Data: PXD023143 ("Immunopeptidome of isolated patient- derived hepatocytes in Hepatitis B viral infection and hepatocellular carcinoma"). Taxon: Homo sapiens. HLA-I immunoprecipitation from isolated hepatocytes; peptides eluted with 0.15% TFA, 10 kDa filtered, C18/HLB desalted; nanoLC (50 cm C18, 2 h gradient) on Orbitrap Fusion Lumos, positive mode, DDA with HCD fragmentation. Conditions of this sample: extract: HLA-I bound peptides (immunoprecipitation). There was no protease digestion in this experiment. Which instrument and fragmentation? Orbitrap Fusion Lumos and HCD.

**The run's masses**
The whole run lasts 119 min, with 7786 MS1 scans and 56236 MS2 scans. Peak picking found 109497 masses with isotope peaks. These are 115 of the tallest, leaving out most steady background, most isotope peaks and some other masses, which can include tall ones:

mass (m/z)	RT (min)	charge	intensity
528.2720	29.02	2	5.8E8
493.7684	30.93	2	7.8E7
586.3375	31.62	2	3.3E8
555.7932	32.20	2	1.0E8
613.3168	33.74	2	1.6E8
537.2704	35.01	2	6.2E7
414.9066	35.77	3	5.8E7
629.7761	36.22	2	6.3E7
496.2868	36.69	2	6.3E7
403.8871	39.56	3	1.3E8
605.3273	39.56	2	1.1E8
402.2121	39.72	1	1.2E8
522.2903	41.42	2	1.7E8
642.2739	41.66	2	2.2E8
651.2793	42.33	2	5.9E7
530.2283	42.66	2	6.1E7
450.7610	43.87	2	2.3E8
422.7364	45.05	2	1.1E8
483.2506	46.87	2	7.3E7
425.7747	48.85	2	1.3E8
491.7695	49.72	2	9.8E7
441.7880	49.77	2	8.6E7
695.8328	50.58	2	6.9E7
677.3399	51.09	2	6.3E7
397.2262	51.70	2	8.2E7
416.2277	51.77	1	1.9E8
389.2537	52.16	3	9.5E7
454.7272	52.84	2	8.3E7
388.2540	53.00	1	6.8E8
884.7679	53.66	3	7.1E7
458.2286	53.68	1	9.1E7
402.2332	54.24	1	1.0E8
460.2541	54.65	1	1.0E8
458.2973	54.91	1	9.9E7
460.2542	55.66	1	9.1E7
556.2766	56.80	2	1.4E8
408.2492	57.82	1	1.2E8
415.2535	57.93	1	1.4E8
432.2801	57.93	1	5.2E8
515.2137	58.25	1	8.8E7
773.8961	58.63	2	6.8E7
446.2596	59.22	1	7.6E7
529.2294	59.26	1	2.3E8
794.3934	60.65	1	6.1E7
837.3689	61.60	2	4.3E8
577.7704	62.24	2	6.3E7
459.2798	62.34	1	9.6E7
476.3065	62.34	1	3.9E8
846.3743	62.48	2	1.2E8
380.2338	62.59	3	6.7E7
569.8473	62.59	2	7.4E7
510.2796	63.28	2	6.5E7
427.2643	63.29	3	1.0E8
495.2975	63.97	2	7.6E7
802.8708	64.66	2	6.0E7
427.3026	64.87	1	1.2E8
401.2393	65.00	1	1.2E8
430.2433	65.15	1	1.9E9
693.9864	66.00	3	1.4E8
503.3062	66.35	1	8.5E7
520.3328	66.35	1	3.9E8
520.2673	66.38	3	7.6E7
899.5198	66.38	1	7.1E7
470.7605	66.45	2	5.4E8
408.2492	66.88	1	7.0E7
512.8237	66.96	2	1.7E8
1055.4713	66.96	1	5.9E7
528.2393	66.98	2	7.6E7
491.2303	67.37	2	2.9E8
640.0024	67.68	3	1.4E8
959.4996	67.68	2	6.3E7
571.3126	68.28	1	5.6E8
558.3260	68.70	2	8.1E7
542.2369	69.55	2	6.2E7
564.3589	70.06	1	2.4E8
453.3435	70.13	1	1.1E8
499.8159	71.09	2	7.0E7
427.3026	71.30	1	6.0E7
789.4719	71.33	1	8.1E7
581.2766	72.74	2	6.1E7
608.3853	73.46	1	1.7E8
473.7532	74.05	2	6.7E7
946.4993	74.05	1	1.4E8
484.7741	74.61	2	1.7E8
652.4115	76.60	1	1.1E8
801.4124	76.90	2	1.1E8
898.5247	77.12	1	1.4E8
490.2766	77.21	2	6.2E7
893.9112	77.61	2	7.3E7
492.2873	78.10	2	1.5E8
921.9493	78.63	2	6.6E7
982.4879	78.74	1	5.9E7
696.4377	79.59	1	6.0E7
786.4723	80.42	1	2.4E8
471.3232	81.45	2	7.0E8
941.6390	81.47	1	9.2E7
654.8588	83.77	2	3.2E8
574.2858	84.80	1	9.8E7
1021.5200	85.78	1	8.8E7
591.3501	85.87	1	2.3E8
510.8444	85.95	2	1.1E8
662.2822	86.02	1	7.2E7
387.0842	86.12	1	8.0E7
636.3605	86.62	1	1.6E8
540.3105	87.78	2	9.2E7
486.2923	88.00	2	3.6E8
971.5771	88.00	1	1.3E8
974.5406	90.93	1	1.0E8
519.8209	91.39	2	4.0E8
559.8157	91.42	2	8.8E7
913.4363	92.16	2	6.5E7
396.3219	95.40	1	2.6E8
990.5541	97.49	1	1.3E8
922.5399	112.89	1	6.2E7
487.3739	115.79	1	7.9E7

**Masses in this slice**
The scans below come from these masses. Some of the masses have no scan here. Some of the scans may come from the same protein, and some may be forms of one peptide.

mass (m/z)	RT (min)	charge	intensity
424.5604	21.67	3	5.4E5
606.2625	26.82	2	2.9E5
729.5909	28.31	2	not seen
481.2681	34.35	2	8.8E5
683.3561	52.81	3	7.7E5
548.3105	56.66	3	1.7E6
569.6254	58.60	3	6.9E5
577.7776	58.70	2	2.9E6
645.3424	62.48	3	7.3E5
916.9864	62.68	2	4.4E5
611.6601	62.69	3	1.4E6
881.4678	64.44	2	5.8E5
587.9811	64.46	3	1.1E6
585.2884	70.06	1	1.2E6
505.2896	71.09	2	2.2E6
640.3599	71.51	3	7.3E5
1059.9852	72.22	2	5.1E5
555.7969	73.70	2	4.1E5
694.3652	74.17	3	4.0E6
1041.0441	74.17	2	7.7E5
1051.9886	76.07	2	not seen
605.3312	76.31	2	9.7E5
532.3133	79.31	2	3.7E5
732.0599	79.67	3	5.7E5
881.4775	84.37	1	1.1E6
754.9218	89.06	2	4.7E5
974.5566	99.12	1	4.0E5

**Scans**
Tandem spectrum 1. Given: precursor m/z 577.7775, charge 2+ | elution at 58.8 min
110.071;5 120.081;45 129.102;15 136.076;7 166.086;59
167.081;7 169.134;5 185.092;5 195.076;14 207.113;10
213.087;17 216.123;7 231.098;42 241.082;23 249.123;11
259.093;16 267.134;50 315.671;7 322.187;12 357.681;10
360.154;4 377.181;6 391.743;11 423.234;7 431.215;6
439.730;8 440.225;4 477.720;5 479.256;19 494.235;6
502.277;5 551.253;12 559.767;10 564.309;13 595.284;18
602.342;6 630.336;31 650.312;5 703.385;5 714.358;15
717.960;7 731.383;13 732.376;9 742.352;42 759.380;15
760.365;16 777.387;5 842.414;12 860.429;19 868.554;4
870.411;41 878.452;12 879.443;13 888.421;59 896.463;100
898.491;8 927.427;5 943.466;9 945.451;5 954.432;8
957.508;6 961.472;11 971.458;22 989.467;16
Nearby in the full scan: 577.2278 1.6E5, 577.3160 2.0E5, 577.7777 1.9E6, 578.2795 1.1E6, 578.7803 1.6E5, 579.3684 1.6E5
Peak assignments: y1 +F 166.086, y2 +T 267.134, y7 896.463, b2 +EE 259.093, b6 760.365, b7 +Q 888.421, b8 +T 989.467, y2-H2O 249.123, y3-H2O 377.181, y7-H2O 878.452, y7-NH3 879.443, y7-H2O^2 439.730, y7-NH3^2 440.225, b2-H2O 241.082, b4-H2O 494.235, b5-H2O 595.284, b6-H2O 742.352, b7-H2O 870.411, b8-H2O 971.458, a2 231.098, a7 860.429, a8 961.472, PRTF internal 502.277, PRTFQ internal 630.336, PRTFQT internal 731.383, imm F 120.081
Candidate peptides:
- EEPRTFQTF	0.99

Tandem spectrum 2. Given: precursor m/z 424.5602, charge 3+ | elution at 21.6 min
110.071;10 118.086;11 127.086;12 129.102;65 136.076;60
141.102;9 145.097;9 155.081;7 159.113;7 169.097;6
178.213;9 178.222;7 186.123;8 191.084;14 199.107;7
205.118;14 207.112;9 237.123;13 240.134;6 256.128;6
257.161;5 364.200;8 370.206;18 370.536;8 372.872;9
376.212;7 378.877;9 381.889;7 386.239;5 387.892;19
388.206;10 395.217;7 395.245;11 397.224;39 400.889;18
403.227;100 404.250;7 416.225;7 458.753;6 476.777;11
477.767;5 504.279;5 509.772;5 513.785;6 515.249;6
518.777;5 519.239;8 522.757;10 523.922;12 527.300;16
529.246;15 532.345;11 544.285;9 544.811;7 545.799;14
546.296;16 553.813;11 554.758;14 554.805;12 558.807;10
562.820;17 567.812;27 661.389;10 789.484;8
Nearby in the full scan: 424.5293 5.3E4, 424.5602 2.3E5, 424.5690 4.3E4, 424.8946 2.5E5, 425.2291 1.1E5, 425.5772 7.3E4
Peak assignments: y1 +V 118.086, y2 +S 205.118, y4 +KA 404.250, y5 +K 532.345, y6 +E 661.389, y7 +K 789.484, y7^2 395.245, y8^2 +Y 476.777, y9^2 +T 527.300, y10^2 +A 562.820, y4-H2O 386.239, y10-H2O^2 553.813, b2-CH4SO 155.081, b3-CH4SO 256.128, a2 191.084, parent-CH4SO^3 403.227, imm Y 136.076
Candidate peptides:
- M(+15.99)ATYKEKKASV	0.99

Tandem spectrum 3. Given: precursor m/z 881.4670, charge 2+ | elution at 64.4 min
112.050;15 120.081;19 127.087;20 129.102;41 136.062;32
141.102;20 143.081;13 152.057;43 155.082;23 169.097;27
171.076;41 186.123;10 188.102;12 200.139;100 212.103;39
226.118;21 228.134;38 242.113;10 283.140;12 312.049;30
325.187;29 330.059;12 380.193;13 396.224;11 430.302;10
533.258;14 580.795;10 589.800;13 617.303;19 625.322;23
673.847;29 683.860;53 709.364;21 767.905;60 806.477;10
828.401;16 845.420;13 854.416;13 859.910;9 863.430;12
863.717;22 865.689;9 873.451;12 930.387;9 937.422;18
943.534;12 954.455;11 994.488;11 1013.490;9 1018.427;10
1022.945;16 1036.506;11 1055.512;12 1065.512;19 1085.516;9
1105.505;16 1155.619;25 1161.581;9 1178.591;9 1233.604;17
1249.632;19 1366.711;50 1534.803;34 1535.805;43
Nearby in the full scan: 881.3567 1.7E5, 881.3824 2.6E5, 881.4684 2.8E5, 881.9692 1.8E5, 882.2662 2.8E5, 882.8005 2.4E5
Peak assignments: y4 430.302, y8 806.477, y9 +H 943.534, y11 +PD 1155.619, y13 +PN 1366.711, y13^2 683.860, y15 +PA 1534.803, y15^2 767.905, b2 +NL 228.134, b3 +P 325.187, b4 +A 396.224, a2 200.139, APN internal 283.140, PAPN internal 380.193, y15 M+1 1535.805
Candidate peptides:
- NLPAPNPDHVGGYKLAV	0.99

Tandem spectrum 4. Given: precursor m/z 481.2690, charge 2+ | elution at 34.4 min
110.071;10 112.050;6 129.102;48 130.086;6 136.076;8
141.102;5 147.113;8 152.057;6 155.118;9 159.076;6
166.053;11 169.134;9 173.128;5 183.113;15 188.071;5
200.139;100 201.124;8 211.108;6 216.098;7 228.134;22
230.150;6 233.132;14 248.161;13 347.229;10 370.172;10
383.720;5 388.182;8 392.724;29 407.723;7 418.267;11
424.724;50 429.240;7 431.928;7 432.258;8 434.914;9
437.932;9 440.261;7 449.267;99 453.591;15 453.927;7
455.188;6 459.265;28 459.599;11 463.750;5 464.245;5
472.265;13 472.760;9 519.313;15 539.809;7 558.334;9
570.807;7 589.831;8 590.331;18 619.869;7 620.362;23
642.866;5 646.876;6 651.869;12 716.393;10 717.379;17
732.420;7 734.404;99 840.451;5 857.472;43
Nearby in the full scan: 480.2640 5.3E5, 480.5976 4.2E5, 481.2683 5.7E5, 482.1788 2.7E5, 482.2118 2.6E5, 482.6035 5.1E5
Peak assignments: y1 +K 147.113, y2 +T 248.161, y3 +V 347.229, y4 +A 418.267, y5 +T 519.313, y6 +T 620.362, y7 +N 734.404, b2 +NL 228.134, y1-H2O 129.102, y1-NH3 130.086, y2-H2O 230.150, y4-NH3^2 201.124, y7-H2O 716.393, y7-NH3 717.379, b2-NH3 211.108, a2 200.139, parent-H2O^2 472.265, parent-NH3^2 472.760, NTTA internal 388.182
Candidate peptides:
- NLNTTAVTK	0.99

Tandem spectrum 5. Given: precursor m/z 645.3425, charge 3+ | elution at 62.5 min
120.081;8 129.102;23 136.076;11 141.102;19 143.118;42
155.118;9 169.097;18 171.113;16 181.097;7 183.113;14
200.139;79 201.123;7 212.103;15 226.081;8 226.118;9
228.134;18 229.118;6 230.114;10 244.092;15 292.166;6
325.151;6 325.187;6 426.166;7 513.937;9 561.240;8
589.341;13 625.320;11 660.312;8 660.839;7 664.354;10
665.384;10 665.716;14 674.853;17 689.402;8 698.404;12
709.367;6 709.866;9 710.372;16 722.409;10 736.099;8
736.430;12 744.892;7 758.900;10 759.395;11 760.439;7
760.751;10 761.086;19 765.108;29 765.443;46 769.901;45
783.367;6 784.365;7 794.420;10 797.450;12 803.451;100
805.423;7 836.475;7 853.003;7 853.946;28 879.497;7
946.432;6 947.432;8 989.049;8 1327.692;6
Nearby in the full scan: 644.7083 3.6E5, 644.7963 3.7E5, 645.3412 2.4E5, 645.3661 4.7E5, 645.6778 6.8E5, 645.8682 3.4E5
Against scan 3, the neutral mass is about 172.09 Da heavier. The peaks in common include that scan's b2 and b3. Shifted by that mass, divided by the ion's charge: scan 3's y11 to 1327.692 (y13 here), y13^2 to 769.901 (y15^2 here), y15^2 to 853.946 (y17^2 here).
Peak assignments: y7 765.443, y9 +GG 879.497, y13 1327.692, y13^2 664.354, y15^2 +PN 769.901, y16^2 +A 805.423, y17^2 +P 853.946, b2 +NL 228.134, b3 +P 325.187, a2 200.139, PNPDH internal 561.240, PNPDHV internal 660.312, imm Y 136.076
Candidate peptides:
- NLPAPNPDHVGGYKLAVAT	0.90

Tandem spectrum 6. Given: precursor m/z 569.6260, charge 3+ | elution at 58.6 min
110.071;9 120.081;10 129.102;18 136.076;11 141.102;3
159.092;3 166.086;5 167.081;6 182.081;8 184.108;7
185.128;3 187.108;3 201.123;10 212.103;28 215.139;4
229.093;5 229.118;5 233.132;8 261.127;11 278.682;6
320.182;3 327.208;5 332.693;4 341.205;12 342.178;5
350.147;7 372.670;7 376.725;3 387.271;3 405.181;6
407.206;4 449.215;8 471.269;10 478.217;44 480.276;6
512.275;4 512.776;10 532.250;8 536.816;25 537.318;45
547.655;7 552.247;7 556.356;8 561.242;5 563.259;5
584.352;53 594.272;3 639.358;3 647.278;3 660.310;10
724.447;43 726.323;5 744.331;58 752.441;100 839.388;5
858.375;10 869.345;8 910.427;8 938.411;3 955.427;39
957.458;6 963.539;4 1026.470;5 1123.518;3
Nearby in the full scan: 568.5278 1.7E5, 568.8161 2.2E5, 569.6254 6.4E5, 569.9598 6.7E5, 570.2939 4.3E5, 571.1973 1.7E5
Peak assignments: y1 +Y 182.081, y5 532.250, y6 +D 647.278, y7 +P 744.331, y7^2 372.670, y8 +N 858.375, y9 +P 955.427, y9^2 478.217, y10 +A 1026.470, y11 +P 1123.518, b4 471.269, b5 +L 584.352, b6^2 +P 341.205, b7 +A 752.441, b7^2 376.725, b9 +PN 963.539, y7-H2O 726.323, b6-NH3^2 332.693, a5 556.356, a7 724.447, PN-CO internal 184.108, PN internal 212.103, PDH internal 350.147, PDHV internal 449.215, PNPDH internal 561.242, PDHVGG internal 563.259, PNPDHV internal 660.310, imm H 110.071, imm Y 136.076
Candidate peptides:
- SRINLPAPNPDHVGGY	0.99

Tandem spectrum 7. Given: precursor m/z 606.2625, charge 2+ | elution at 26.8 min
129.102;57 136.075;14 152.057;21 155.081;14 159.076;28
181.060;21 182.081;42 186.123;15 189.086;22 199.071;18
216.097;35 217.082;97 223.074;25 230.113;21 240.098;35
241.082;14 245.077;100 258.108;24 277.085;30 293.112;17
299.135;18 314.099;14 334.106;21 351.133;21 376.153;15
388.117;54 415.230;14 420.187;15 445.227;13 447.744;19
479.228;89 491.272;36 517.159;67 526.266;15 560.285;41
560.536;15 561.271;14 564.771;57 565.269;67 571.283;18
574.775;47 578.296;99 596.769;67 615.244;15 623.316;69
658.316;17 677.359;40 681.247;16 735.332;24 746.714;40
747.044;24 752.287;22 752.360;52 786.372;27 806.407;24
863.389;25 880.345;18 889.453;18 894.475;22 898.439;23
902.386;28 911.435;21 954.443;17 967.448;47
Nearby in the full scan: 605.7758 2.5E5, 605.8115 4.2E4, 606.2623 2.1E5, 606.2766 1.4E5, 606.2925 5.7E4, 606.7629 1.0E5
Peak assignments: y1 +Y 182.081, y5 623.316, y6 +E 752.360, y8 +SQ 967.448, b2 +DE 245.077, b8 902.386, y2-NH3 293.112, y3-H2O 420.187, y6-NH3 735.332, y7-NH3 863.389, b3-H2O 314.099, a2 217.082, imm Y 136.075
Candidate peptides:
- DESQEGKQQY	0.99

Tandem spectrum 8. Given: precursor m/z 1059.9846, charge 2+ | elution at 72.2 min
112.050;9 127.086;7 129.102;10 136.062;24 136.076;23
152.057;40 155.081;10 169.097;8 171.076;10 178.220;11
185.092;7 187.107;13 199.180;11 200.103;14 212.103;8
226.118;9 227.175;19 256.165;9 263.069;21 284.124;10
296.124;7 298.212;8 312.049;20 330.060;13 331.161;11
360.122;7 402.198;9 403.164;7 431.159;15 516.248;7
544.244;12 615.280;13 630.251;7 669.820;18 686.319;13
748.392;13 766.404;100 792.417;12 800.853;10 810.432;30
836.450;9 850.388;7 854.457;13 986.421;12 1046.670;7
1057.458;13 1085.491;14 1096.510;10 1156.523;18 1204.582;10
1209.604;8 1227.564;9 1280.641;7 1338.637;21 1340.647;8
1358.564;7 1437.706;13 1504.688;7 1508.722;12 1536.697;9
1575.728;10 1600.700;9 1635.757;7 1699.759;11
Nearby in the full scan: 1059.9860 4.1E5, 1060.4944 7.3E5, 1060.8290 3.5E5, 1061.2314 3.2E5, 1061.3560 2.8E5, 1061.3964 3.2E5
Peak assignments: y13 1504.688, y14 +A 1575.728, b2 +M(+15.99)D 263.069, b3 +P 360.122, b4 +A 431.159, b5 +L 544.244, b6 +A 615.280, b7 +A 686.319, b12 1358.564, b14 +LE 1600.700, b14^2 800.853, b15 +V 1699.759, b15^2 850.388, y3-H2O 331.161, y4-H2O 402.198, b3-CH4SO 296.124, b14-CH4SO 1536.697, b15-CH4SO 1635.757, a4 403.164, a5 516.248, ALA internal 256.165, DPA internal 284.124, imm Y 136.076
Candidate peptides:
- M(+15.99)DPALAAQYEHDLEVAQTT	0.99

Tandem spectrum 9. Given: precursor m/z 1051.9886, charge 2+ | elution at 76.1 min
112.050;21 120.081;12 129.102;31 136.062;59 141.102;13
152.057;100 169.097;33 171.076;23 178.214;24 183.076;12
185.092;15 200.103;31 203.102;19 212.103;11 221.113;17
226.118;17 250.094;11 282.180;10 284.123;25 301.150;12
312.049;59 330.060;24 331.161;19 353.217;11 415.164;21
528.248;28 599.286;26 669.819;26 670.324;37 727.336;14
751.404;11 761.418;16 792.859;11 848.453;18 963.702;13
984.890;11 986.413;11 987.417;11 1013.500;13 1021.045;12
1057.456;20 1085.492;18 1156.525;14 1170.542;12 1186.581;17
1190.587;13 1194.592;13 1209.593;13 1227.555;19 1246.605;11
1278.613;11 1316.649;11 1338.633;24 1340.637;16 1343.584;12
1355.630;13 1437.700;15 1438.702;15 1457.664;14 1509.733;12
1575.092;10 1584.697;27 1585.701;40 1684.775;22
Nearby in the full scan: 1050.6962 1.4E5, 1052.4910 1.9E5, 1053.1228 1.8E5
Compared with scan 8, this peptide measures about 15.99 Da lighter. Shifted by that mass: that scan's b4 to 415.164, b5 to 528.248, b6 to 599.286, b7 to 670.324, b14 to 1584.697.
Peak assignments: y2 +TT 221.113, y7 761.418, y9 +HD 1013.500, b4 415.164, b5 +L 528.248, b6 +A 599.286, b7 +A 670.324, b11 1227.555, b14 +DLE 1584.697, b14^2 792.859, y2-H2O 203.102, y3-H2O 331.161, b14 M+1 1585.701
Candidate peptides:
- MDPALAAQYEHDLEVAQTT	0.99

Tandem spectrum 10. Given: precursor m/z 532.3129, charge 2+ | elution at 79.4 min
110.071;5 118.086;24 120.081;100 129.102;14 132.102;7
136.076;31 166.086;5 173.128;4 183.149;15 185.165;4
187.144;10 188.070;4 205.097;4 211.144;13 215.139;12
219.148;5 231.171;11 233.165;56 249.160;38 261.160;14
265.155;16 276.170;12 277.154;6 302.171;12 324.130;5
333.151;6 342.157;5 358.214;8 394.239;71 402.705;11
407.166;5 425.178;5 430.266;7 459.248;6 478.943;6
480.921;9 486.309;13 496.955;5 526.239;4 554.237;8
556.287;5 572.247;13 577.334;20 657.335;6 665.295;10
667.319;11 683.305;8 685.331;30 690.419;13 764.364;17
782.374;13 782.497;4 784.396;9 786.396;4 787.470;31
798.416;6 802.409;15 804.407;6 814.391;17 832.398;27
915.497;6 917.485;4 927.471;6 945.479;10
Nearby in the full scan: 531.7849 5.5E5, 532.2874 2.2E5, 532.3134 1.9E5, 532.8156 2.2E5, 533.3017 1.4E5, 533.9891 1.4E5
Peak assignments: y1 +V 118.086, y3 +PS 302.171, y4 +K 430.266, y5 +F 577.334, y6 +L 690.419, y7 +P 787.470, y7^2 394.239, b2 +YL 277.154, a2 249.160, PLF internal 358.214, PLFK internal 486.309, imm F 120.081, imm Y 136.076
Candidate peptides:
- YLPLFKPSV	0.99
Probably mixed in: FLEGHTFLV, charge 2, m/z 531.78; its peaks: y2 231.171, b2 261.160, b6 685.331, y7 802.409, b7 832.398, y8 915.497, b8 945.479

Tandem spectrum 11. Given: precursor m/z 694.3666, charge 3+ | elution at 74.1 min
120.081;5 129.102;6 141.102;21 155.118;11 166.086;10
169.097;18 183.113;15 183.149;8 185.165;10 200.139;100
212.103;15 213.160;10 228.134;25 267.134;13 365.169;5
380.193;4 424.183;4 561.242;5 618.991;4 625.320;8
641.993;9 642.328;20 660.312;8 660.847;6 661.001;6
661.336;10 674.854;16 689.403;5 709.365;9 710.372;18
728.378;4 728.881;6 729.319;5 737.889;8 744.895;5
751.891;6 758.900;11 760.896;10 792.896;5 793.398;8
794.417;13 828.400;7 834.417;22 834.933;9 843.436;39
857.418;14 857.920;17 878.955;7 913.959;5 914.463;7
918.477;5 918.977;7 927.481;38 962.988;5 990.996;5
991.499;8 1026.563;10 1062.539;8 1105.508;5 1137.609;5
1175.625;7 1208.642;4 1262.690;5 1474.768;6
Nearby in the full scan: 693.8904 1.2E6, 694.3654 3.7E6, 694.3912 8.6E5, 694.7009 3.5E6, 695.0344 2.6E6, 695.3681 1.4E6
Against scan 5, the neutral mass is about 147.07 Da heavier. Recurring here: that scan's b2. Shifted by that mass, divided by the ion's charge: that scan's y9 to 1026.563 (y10 here), y13 to 1474.768 (y14 here), y13^2 to 737.889 (y14^2 here), y15^2 to 843.436 (y16^2 here), y16^2 to 878.955 (y17^2 here).
Peak assignments: y1 +F 166.086, y2 +T 267.134, y10 1026.563, y12 +HV 1262.690, y14 +PD 1474.768, y14^2 737.889, y16^2 +PN 843.436, y17^2 +A 878.955, y18^2 +P 927.481, b2 +NL 228.134, y14-H2O^2 728.881, y18-H2O^2 918.477, a2 200.139, PA-CO internal 141.102, PA internal 169.097, PN internal 212.103, PAPN internal 380.193, PNPD internal 424.183, PNPDH internal 561.242, PNPDHV internal 660.312, imm F 120.081, y18-H2O^2 M+1 918.977
Candidate peptides:
- NLPAPNPDHVGGYKLAVATF	0.90

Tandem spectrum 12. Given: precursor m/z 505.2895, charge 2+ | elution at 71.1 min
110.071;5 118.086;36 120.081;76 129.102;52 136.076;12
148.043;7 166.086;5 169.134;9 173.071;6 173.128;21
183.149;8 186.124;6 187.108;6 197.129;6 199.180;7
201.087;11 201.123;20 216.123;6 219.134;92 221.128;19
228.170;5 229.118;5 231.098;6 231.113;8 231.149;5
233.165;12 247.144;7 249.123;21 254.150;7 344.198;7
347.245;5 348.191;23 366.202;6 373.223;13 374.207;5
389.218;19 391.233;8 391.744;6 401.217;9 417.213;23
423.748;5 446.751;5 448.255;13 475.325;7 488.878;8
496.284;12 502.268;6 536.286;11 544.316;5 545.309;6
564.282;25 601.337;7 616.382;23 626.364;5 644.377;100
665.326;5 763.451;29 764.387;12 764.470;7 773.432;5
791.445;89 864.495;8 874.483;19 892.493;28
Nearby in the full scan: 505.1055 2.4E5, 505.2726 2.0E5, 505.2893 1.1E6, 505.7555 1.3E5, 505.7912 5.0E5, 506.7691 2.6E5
Peak assignments: y1 +V 118.086, y2 +T 219.134, y3 +F 366.202, b2 +KV 228.170, b3 +Y 391.233, b4 +G 448.255, b5 +P 545.309, b6 +V 644.377, b7 +F 791.445, b8 +T 892.493, b8^2 446.751, y2-H2O 201.123, y3-H2O 348.191, y5-H2O 544.316, y6-H2O 601.337, b3-H2O 373.223, b3-NH3 374.207, b6-H2O 626.364, b7-H2O 773.432, b8-H2O 874.483, a6 616.382, a7 763.451, a8 864.495, parent-H2O^2 496.284, PV-CO internal 169.134, PV internal 197.129, FT-CO internal 221.128, FT-H2O internal 231.113, VF internal 247.144, FT internal 249.123, GPV internal 254.150, PVF internal 344.198, GPVF internal 401.217, VYGP internal 417.213, imm F 120.081, imm Y 136.076
Candidate peptides:
- KVYGPVFTV	0.99

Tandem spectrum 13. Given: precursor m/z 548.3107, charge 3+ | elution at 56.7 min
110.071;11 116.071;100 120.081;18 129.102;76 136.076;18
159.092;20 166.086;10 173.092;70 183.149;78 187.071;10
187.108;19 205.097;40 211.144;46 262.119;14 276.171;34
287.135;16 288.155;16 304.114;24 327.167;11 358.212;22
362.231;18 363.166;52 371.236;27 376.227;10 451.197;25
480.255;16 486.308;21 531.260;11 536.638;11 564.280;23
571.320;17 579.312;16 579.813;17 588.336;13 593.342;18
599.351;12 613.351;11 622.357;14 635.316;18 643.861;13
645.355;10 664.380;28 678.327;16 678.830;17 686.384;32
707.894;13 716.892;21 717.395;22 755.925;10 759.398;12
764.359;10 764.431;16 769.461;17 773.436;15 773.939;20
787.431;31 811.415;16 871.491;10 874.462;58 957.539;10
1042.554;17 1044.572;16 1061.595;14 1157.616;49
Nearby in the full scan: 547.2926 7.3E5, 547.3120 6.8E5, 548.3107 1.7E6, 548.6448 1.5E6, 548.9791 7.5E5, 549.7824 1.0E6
Peak assignments: y1 +P 116.071, y2 +G 173.092, y4 +GG 287.135, y7 +KAI 599.351, y8 +S 686.384, y9 +T 787.431, y10 +S 874.462, y13 +PSV 1157.616, y13^2 579.312, y15^2 +FK 716.892, y16^2 +L 773.436, b2 +PL 211.144, b3 +F 358.212, b4 +K 486.308, b7 +PSV 769.461, b9 +ST 957.539, b10 +S 1044.572, b12^2 +KA 622.357, b16^2 764.431, y12-H2O 1042.554, y15-H2O^2 707.894, b7-H2O^2 376.227, b12-H2O^2 613.351, a2 183.149, SV internal 187.108, FK internal 276.171, VST internal 288.155, imm F 120.081, y13^2 M+1 579.813, y15^2 M+1 717.395, y16^2 M+1 773.939
Candidate peptides:
- PLFKPSVSTSKAIGGGP	0.99

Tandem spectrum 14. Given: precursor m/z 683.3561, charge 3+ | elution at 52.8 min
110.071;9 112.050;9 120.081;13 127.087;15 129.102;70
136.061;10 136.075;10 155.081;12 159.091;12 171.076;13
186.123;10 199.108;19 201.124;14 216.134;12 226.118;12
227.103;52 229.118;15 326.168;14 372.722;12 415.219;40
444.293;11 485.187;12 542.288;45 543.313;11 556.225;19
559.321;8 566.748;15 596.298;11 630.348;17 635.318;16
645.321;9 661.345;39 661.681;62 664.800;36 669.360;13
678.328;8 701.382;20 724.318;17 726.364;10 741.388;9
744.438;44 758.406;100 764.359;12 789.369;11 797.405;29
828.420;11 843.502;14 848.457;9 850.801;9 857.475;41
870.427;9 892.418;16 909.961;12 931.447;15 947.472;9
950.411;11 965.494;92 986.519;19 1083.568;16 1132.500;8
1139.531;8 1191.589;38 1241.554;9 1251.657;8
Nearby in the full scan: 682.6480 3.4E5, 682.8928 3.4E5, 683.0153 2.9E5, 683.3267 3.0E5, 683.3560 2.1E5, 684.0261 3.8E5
Peak assignments: y4 415.219, y5 +K 543.313, y6 +S 630.348, y7 +A 701.382, y8 +G 758.406, y9 +V 857.475, y10 +E 986.519, y11 +P 1083.568, y11^2 542.288, y13 +PA 1251.657, b6 726.364, b7 +A 797.405, b9 +PA 965.494, b11 +PE 1191.589, b11^2 596.298, PEEE internal 485.187, PEEEA internal 556.225
Candidate peptides:
- LKPEEEAPAPEVGASKPEGI	0.98

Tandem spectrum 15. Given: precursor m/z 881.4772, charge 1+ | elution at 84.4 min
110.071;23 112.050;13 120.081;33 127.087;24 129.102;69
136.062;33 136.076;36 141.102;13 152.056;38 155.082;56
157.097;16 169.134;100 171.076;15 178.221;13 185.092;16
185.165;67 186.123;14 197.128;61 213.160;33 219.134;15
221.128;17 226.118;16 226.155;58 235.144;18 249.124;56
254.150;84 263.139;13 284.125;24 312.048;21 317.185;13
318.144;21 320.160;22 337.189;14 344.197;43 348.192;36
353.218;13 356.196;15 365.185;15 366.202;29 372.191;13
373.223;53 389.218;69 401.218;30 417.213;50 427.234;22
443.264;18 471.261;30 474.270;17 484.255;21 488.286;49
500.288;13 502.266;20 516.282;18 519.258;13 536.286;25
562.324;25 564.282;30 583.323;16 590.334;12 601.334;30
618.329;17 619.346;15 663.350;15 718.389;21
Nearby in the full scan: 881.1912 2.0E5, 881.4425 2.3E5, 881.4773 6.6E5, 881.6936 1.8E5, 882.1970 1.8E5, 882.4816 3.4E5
Compared with scan 12, the neutral mass is about 128.09 Da lighter. Recurring here: that scan's y2 and y3. Moved by the same mass: that scan's b3 to 263.139 (b2 here), b4 to 320.160 (b3 here), b5 to 417.213 (b4 here), b6 to 516.282 (b5 here), b7 to 663.350 (b6 here).
Peak assignments: y2 +TV 219.134, y3 +F 366.202, y5 +PV 562.324, y6 +G 619.346, b2 +VY 263.139, b3 +G 320.160, b4 +P 417.213, b5 +V 516.282, b6 +F 663.350, y3-H2O 348.192, y6-H2O 601.334, a2 235.144, a4 389.218, a5 488.286, imm F 120.081, imm Y 136.076
Candidate peptides:
- VYGPVFTV	0.95

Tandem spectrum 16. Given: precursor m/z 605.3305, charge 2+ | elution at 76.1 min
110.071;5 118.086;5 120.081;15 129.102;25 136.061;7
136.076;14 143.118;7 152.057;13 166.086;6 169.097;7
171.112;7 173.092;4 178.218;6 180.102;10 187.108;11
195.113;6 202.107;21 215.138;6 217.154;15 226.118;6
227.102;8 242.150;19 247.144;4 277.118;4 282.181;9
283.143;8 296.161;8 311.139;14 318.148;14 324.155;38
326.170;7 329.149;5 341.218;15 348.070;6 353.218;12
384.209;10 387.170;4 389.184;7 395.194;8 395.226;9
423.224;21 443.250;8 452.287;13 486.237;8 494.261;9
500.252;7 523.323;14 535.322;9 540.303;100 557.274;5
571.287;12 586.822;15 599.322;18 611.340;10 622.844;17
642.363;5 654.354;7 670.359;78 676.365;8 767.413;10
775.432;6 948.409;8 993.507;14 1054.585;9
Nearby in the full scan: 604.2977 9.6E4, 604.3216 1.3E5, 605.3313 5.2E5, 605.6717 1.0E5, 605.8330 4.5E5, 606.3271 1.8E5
Peak assignments: y1 +V 118.086, y2 +V 217.154, y4 +PE 443.250, y5 +P 540.303, y6 +A 611.340, b2 +VA 171.112, b3 +M(+15.99) 318.148, b5 +PA 486.237, b6 +L 599.322, b7 +A 670.359, b8 +P 767.413, b10 +PE 993.507, b6-CH4SO 535.322, a2 143.118, a7 642.363, PAL internal 282.181, PPE internal 324.155, PEV internal 326.170, PALA internal 353.218, AM(+15.99)PA internal 387.170, APPE internal 395.194, PPEV internal 423.224
Candidate peptides:
- VAM(+15.99)PALAPPEVV	0.99

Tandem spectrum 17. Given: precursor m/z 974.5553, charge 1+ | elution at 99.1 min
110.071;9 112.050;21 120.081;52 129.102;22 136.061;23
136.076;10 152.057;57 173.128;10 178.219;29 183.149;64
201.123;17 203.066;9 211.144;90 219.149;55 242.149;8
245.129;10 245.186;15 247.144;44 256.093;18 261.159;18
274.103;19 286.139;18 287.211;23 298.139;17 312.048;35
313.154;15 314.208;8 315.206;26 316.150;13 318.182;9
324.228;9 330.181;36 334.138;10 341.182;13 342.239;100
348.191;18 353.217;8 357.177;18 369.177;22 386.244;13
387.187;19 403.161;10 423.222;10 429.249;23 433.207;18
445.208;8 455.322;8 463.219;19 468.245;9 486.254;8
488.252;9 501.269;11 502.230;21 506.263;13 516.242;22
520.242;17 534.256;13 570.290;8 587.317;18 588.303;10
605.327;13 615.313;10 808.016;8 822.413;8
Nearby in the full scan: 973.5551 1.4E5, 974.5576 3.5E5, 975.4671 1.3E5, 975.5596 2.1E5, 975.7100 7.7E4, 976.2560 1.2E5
Peak assignments: y2 +LL 245.186, y3 +P 342.239, y4 +L 455.322, b2 +FV 247.144, b3 +A 318.182, b4 +D 433.207, b5 +S 520.242, y3-H2O 324.228, b5-H2O 502.230, b6-H2O 615.313, a2 219.149, ADS-H2O internal 256.093, ADS internal 274.103, VAD internal 286.139, DSL-H2O internal 298.139, DSL internal 316.150, ADSL internal 387.187, imm F 120.081
Candidate peptides:
- FVADSLPLL	0.99

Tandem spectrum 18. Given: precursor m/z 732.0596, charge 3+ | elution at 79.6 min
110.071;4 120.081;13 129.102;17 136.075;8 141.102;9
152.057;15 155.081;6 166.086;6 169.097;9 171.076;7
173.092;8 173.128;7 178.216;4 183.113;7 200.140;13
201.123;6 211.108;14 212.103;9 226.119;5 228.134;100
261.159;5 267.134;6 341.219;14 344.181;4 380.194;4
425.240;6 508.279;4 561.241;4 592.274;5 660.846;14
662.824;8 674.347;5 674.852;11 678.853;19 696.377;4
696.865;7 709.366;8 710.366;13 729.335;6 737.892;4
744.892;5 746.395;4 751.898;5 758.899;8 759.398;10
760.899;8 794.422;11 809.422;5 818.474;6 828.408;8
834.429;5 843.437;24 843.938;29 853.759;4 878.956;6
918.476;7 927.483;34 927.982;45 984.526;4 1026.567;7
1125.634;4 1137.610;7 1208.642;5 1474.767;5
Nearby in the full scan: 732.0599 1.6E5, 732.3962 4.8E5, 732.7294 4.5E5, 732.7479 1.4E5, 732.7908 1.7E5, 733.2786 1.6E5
Compared with scan 11, this peptide measures about 113.08 Da heavier. Recurring here: scan 11's y1, y2, y10, y14, y14^2, y16^2, y17^2 and y18^2. Moved by the same mass: that scan's b2 to 341.219 (b3 here).
Peak assignments: y1 +F 166.086, y2 +T 267.134, y5 +AVA 508.279, y10 1026.567, y11 +V 1125.634, y14 +PDH 1474.767, y14^2 737.892, y16^2 +PN 843.437, y17^2 +A 878.956, y18^2 +P 927.483, b2 +IN 228.134, b3 +L 341.219, y16-H2O^2 834.429, y18-H2O^2 918.476, b2-NH3 211.108, a2 200.140, PA-CO internal 141.102, AT-H2O internal 155.081, PA internal 169.097, AT internal 173.092, PN internal 212.103, PAPN internal 380.194, PNPDH internal 561.241, PAPNPD internal 592.274, imm H 110.071, imm F 120.081, imm Y 136.075, y16^2 M+1 843.938, y18^2 M+1 927.982
Candidate peptides:
- INLPAPNPDHVGGYKLAVATF	0.99

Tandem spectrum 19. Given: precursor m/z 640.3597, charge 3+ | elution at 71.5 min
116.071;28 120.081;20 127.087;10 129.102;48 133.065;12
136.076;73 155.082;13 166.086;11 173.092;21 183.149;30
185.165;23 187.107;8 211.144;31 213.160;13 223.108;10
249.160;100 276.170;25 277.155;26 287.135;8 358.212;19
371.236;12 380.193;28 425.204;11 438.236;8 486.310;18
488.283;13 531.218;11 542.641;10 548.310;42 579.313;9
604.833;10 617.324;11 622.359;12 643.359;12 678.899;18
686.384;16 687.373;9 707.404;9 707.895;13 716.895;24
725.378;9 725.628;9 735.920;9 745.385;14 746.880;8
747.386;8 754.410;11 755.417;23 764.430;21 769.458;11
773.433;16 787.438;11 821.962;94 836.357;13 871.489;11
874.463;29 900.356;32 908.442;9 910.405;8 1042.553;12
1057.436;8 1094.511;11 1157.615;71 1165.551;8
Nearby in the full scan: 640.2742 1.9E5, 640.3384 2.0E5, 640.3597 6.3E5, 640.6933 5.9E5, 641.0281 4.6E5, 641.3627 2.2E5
Relative to scan 13, this peptide measures about 276.15 Da heavier. Shared peaks include that scan's y4, y8, y9, y10, y13, y13^2, y15^2 and y16^2.
Peak assignments: y1 +P 116.071, y2 +G 173.092, y4 +GG 287.135, y8 686.384, y9 +T 787.438, y10 +S 874.463, y13 +PSV 1157.615, y13^2 579.313, y14^2 +K 643.359, y15^2 +F 716.895, y16^2 +L 773.433, y17^2 +P 821.962, y17^3 548.310, b2 +YL 277.155, y2-H2O 155.082, y12-H2O 1042.553, y15-H2O^2 707.895, y16-H2O^2 764.430, a2 249.160, LP-CO internal 183.149, SV internal 187.107, LP internal 211.144, FK internal 276.170, PLF internal 358.212, PLFK internal 486.310, imm F 120.081, imm Y 136.076
Candidate peptides:
- YLPLFKPSVSTSKAIGGGP	0.99

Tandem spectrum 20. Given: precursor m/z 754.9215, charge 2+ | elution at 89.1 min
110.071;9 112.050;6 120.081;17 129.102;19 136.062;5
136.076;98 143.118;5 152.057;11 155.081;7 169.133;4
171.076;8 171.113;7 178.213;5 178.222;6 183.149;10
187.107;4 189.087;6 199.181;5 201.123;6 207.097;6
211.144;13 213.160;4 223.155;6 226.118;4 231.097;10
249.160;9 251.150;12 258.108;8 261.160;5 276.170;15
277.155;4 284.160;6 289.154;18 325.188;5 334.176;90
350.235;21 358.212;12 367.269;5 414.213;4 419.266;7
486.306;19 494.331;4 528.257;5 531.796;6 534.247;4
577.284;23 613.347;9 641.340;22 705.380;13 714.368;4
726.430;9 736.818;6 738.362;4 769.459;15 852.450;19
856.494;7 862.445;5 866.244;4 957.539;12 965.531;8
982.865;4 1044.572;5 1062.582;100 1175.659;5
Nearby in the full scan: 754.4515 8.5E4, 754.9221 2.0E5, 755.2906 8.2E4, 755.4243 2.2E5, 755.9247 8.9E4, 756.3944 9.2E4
Peak assignments: y2 +TS 207.097, y6 577.284, y7 +K 705.380, y8 +F 852.450, y9 +L 965.531, y10 +P 1062.582, y10^2 531.796, y11 +L 1175.659, b2 +GL 171.113, b3 +Y 334.176, y2-H2O 189.087, y10-H2O 1044.572, a2 143.118, LP-CO internal 183.149, SV internal 187.107, LP internal 211.144, LY-CO internal 249.160, LF internal 261.160, FK internal 276.170, LY internal 277.155, PSV internal 284.160, PLF internal 358.212, PLFK internal 486.306, imm F 120.081, imm Y 136.076
Candidate peptides:
- GLYLPLFKPSVSTS	0.99

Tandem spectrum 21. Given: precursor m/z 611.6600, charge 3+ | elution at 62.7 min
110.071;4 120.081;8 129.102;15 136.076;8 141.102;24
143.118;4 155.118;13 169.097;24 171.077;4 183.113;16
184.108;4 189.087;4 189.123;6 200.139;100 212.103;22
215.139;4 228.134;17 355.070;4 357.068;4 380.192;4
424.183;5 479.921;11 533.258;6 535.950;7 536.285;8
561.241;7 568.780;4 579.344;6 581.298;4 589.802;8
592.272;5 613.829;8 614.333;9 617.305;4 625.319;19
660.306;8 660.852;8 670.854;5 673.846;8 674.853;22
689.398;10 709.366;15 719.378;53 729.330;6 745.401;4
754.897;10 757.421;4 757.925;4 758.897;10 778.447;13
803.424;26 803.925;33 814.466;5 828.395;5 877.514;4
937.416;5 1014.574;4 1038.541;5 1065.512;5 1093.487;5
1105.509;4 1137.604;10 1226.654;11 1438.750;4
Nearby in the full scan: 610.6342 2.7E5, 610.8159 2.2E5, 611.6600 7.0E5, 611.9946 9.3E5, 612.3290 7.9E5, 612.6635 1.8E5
Relative to scan 3, the neutral mass is about 71.04 Da heavier. Recurring here: that scan's b2. Shifted by that mass, divided by the ion's charge: scan 3's y8 to 877.514 (y9 here), y9 to 1014.574 (y10 here), y11 to 1226.654 (y12 here), y13^2 to 719.378 (y14^2 here), y15^2 to 803.424 (y16^2 here).
Peak assignments: y2 +VA 189.123, y8 778.447, y9 +V 877.514, y10 +H 1014.574, y12 +PD 1226.654, y12^2 613.829, y13^2 +N 670.854, y14^2 +P 719.378, y15^2 +A 754.897, y16^2 +P 803.424, y16^3 535.950, b2 +NL 228.134, a2 200.139, PAPN internal 380.192, PNPD internal 424.183, PNPDH internal 561.241, PAPNPD internal 592.272, PNPDHV internal 660.306, imm H 110.071, imm Y 136.076, y16^3 M+1 536.285, y12^2 M+1 614.333, y16^2 M+1 803.925
Candidate peptides:
- NLPAPNPDHVGGYKLAVA	0.99

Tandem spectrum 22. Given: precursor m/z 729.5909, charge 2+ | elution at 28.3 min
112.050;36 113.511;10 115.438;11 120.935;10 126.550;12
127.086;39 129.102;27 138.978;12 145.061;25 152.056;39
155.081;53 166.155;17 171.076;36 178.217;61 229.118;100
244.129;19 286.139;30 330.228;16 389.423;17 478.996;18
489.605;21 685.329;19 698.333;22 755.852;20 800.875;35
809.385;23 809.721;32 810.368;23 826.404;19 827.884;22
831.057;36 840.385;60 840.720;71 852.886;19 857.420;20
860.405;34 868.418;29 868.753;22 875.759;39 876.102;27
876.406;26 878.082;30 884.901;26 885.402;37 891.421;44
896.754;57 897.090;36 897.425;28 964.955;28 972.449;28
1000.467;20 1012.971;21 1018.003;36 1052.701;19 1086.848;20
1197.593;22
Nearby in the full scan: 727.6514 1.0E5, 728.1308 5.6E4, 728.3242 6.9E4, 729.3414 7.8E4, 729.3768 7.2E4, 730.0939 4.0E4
Peak assignments: nothing assigned
Candidate peptides: unassigned

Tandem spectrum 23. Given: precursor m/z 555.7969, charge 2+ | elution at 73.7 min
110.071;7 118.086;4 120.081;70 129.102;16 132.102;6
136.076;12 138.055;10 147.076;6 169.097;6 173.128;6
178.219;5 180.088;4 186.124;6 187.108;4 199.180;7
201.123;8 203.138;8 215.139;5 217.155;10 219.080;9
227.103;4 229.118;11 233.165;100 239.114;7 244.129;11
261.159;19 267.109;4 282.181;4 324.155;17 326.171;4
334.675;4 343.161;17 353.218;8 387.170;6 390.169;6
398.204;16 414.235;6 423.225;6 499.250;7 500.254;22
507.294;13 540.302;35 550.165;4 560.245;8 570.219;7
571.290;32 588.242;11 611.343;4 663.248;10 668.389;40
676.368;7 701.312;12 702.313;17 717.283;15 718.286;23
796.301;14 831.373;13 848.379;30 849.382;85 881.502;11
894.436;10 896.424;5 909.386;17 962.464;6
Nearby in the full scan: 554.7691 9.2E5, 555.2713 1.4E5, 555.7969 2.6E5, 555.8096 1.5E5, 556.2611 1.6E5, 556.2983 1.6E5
Against scan 16, this peptide measures about 99.07 Da lighter. Shared peaks include scan 16's y1, y2, y5 and y6. Moved by the same mass: scan 16's b3 to 219.080 (b2 here), b5 to 387.170 (b4 here), b6 to 500.254 (b5 here), b7 to 571.290 (b6 here), b10 to 894.436 (b9 here).
Peak assignments: y1 +V 118.086, y2 +V 217.155, y5 +PPE 540.302, y6 +A 611.343, b2 +AM(+15.99) 219.080, b4 +PA 387.170, b5 +L 500.254, b6 +A 571.290, b9 +PPE 894.436, b6-CH4SO 507.294
Candidate peptides:
- AM(+15.99)PALAPPEVV	0.90
Probably mixed in: FIFSDTHEL, charge 2, m/z 554.77; its peaks: y1 132.102, b2 261.159, y3 398.204, y4 499.250, y6 701.312, y7 848.379

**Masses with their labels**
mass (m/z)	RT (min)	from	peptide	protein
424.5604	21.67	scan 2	M(+15.99)ATYKEKKASV	SDHB
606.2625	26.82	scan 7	DESQEGKQQY	SDHB
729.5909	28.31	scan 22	unassigned	-
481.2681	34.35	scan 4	NLNTTAVTK	CYP2C8
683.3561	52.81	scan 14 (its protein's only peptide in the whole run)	LKPEEEAPAPEVGASKPEGI	VTN (rests on one peptide)
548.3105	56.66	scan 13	PLFKPSVSTSKAIGGGP	SLC25A13
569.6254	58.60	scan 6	SRINLPAPNPDHVGGY	SLC25A13
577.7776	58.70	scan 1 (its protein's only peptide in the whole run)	EEPRTFQTF	PCDH12 (rests on one peptide)
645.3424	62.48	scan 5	NLPAPNPDHVGGYKLAVAT	SLC25A13
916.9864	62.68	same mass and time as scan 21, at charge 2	NLPAPNPDHVGGYKLAVA	SLC25A13
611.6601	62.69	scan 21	NLPAPNPDHVGGYKLAVA	SLC25A13
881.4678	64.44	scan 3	NLPAPNPDHVGGYKLAV	SLC25A13
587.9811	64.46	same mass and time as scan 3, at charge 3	NLPAPNPDHVGGYKLAV	SLC25A13
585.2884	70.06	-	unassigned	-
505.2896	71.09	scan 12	KVYGPVFTV	CYP2C8 (or a close relative)
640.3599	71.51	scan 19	YLPLFKPSVSTSKAIGGGP	SLC25A13
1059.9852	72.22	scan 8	M(+15.99)DPALAAQYEHDLEVAQTT	RAN
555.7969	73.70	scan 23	AM(+15.99)PALAPPEVV	RAN
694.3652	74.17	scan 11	NLPAPNPDHVGGYKLAVATF	SLC25A13
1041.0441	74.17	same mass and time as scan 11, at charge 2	NLPAPNPDHVGGYKLAVATF	SLC25A13
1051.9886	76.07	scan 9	MDPALAAQYEHDLEVAQTT	RAN
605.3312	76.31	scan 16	VAM(+15.99)PALAPPEVV	RAN
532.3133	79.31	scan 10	YLPLFKPSV	SLC25A13
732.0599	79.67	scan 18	INLPAPNPDHVGGYKLAVATF	SLC25A13
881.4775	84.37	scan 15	VYGPVFTV	CYP2C8 (or a close relative)
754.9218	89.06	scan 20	GLYLPLFKPSVSTS	SLC25A13
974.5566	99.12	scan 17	FVADSLPLL	TRIP12

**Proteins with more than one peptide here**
- Scans 2 and 7: 2 peptides of Succinate dehydrogenase [ubiquinone] iron-sulfur subunit, mitochondrial (SDHB, P21912). These scans cover residues 161-170 and 270-280 of its 280 residues.
- Scans 3, 5, 6, 10, 11, 13, 18, 19, 20 and 21: 10 peptides of Electrogenic aspartate/glutamate antiporter SLC25A13, mitochondrial (SLC25A13, Q9UJS0). These scans cover residues 625-647 and 655-675 of its 675 residues.
- Scans 4, 12 and 15: 3 peptides of Cytochrome P450 2C8 (CYP2C8, P10632). These scans cover residues 59-67 and 466-474 of its 490 residues. 2 of the peptides could also come from a close relative.
- Scans 8, 9, 16 and 23: 3 peptides of GTP-binding nuclear protein Ran (RAN, P62826). These scans cover residues 177-207 of its 216 residues.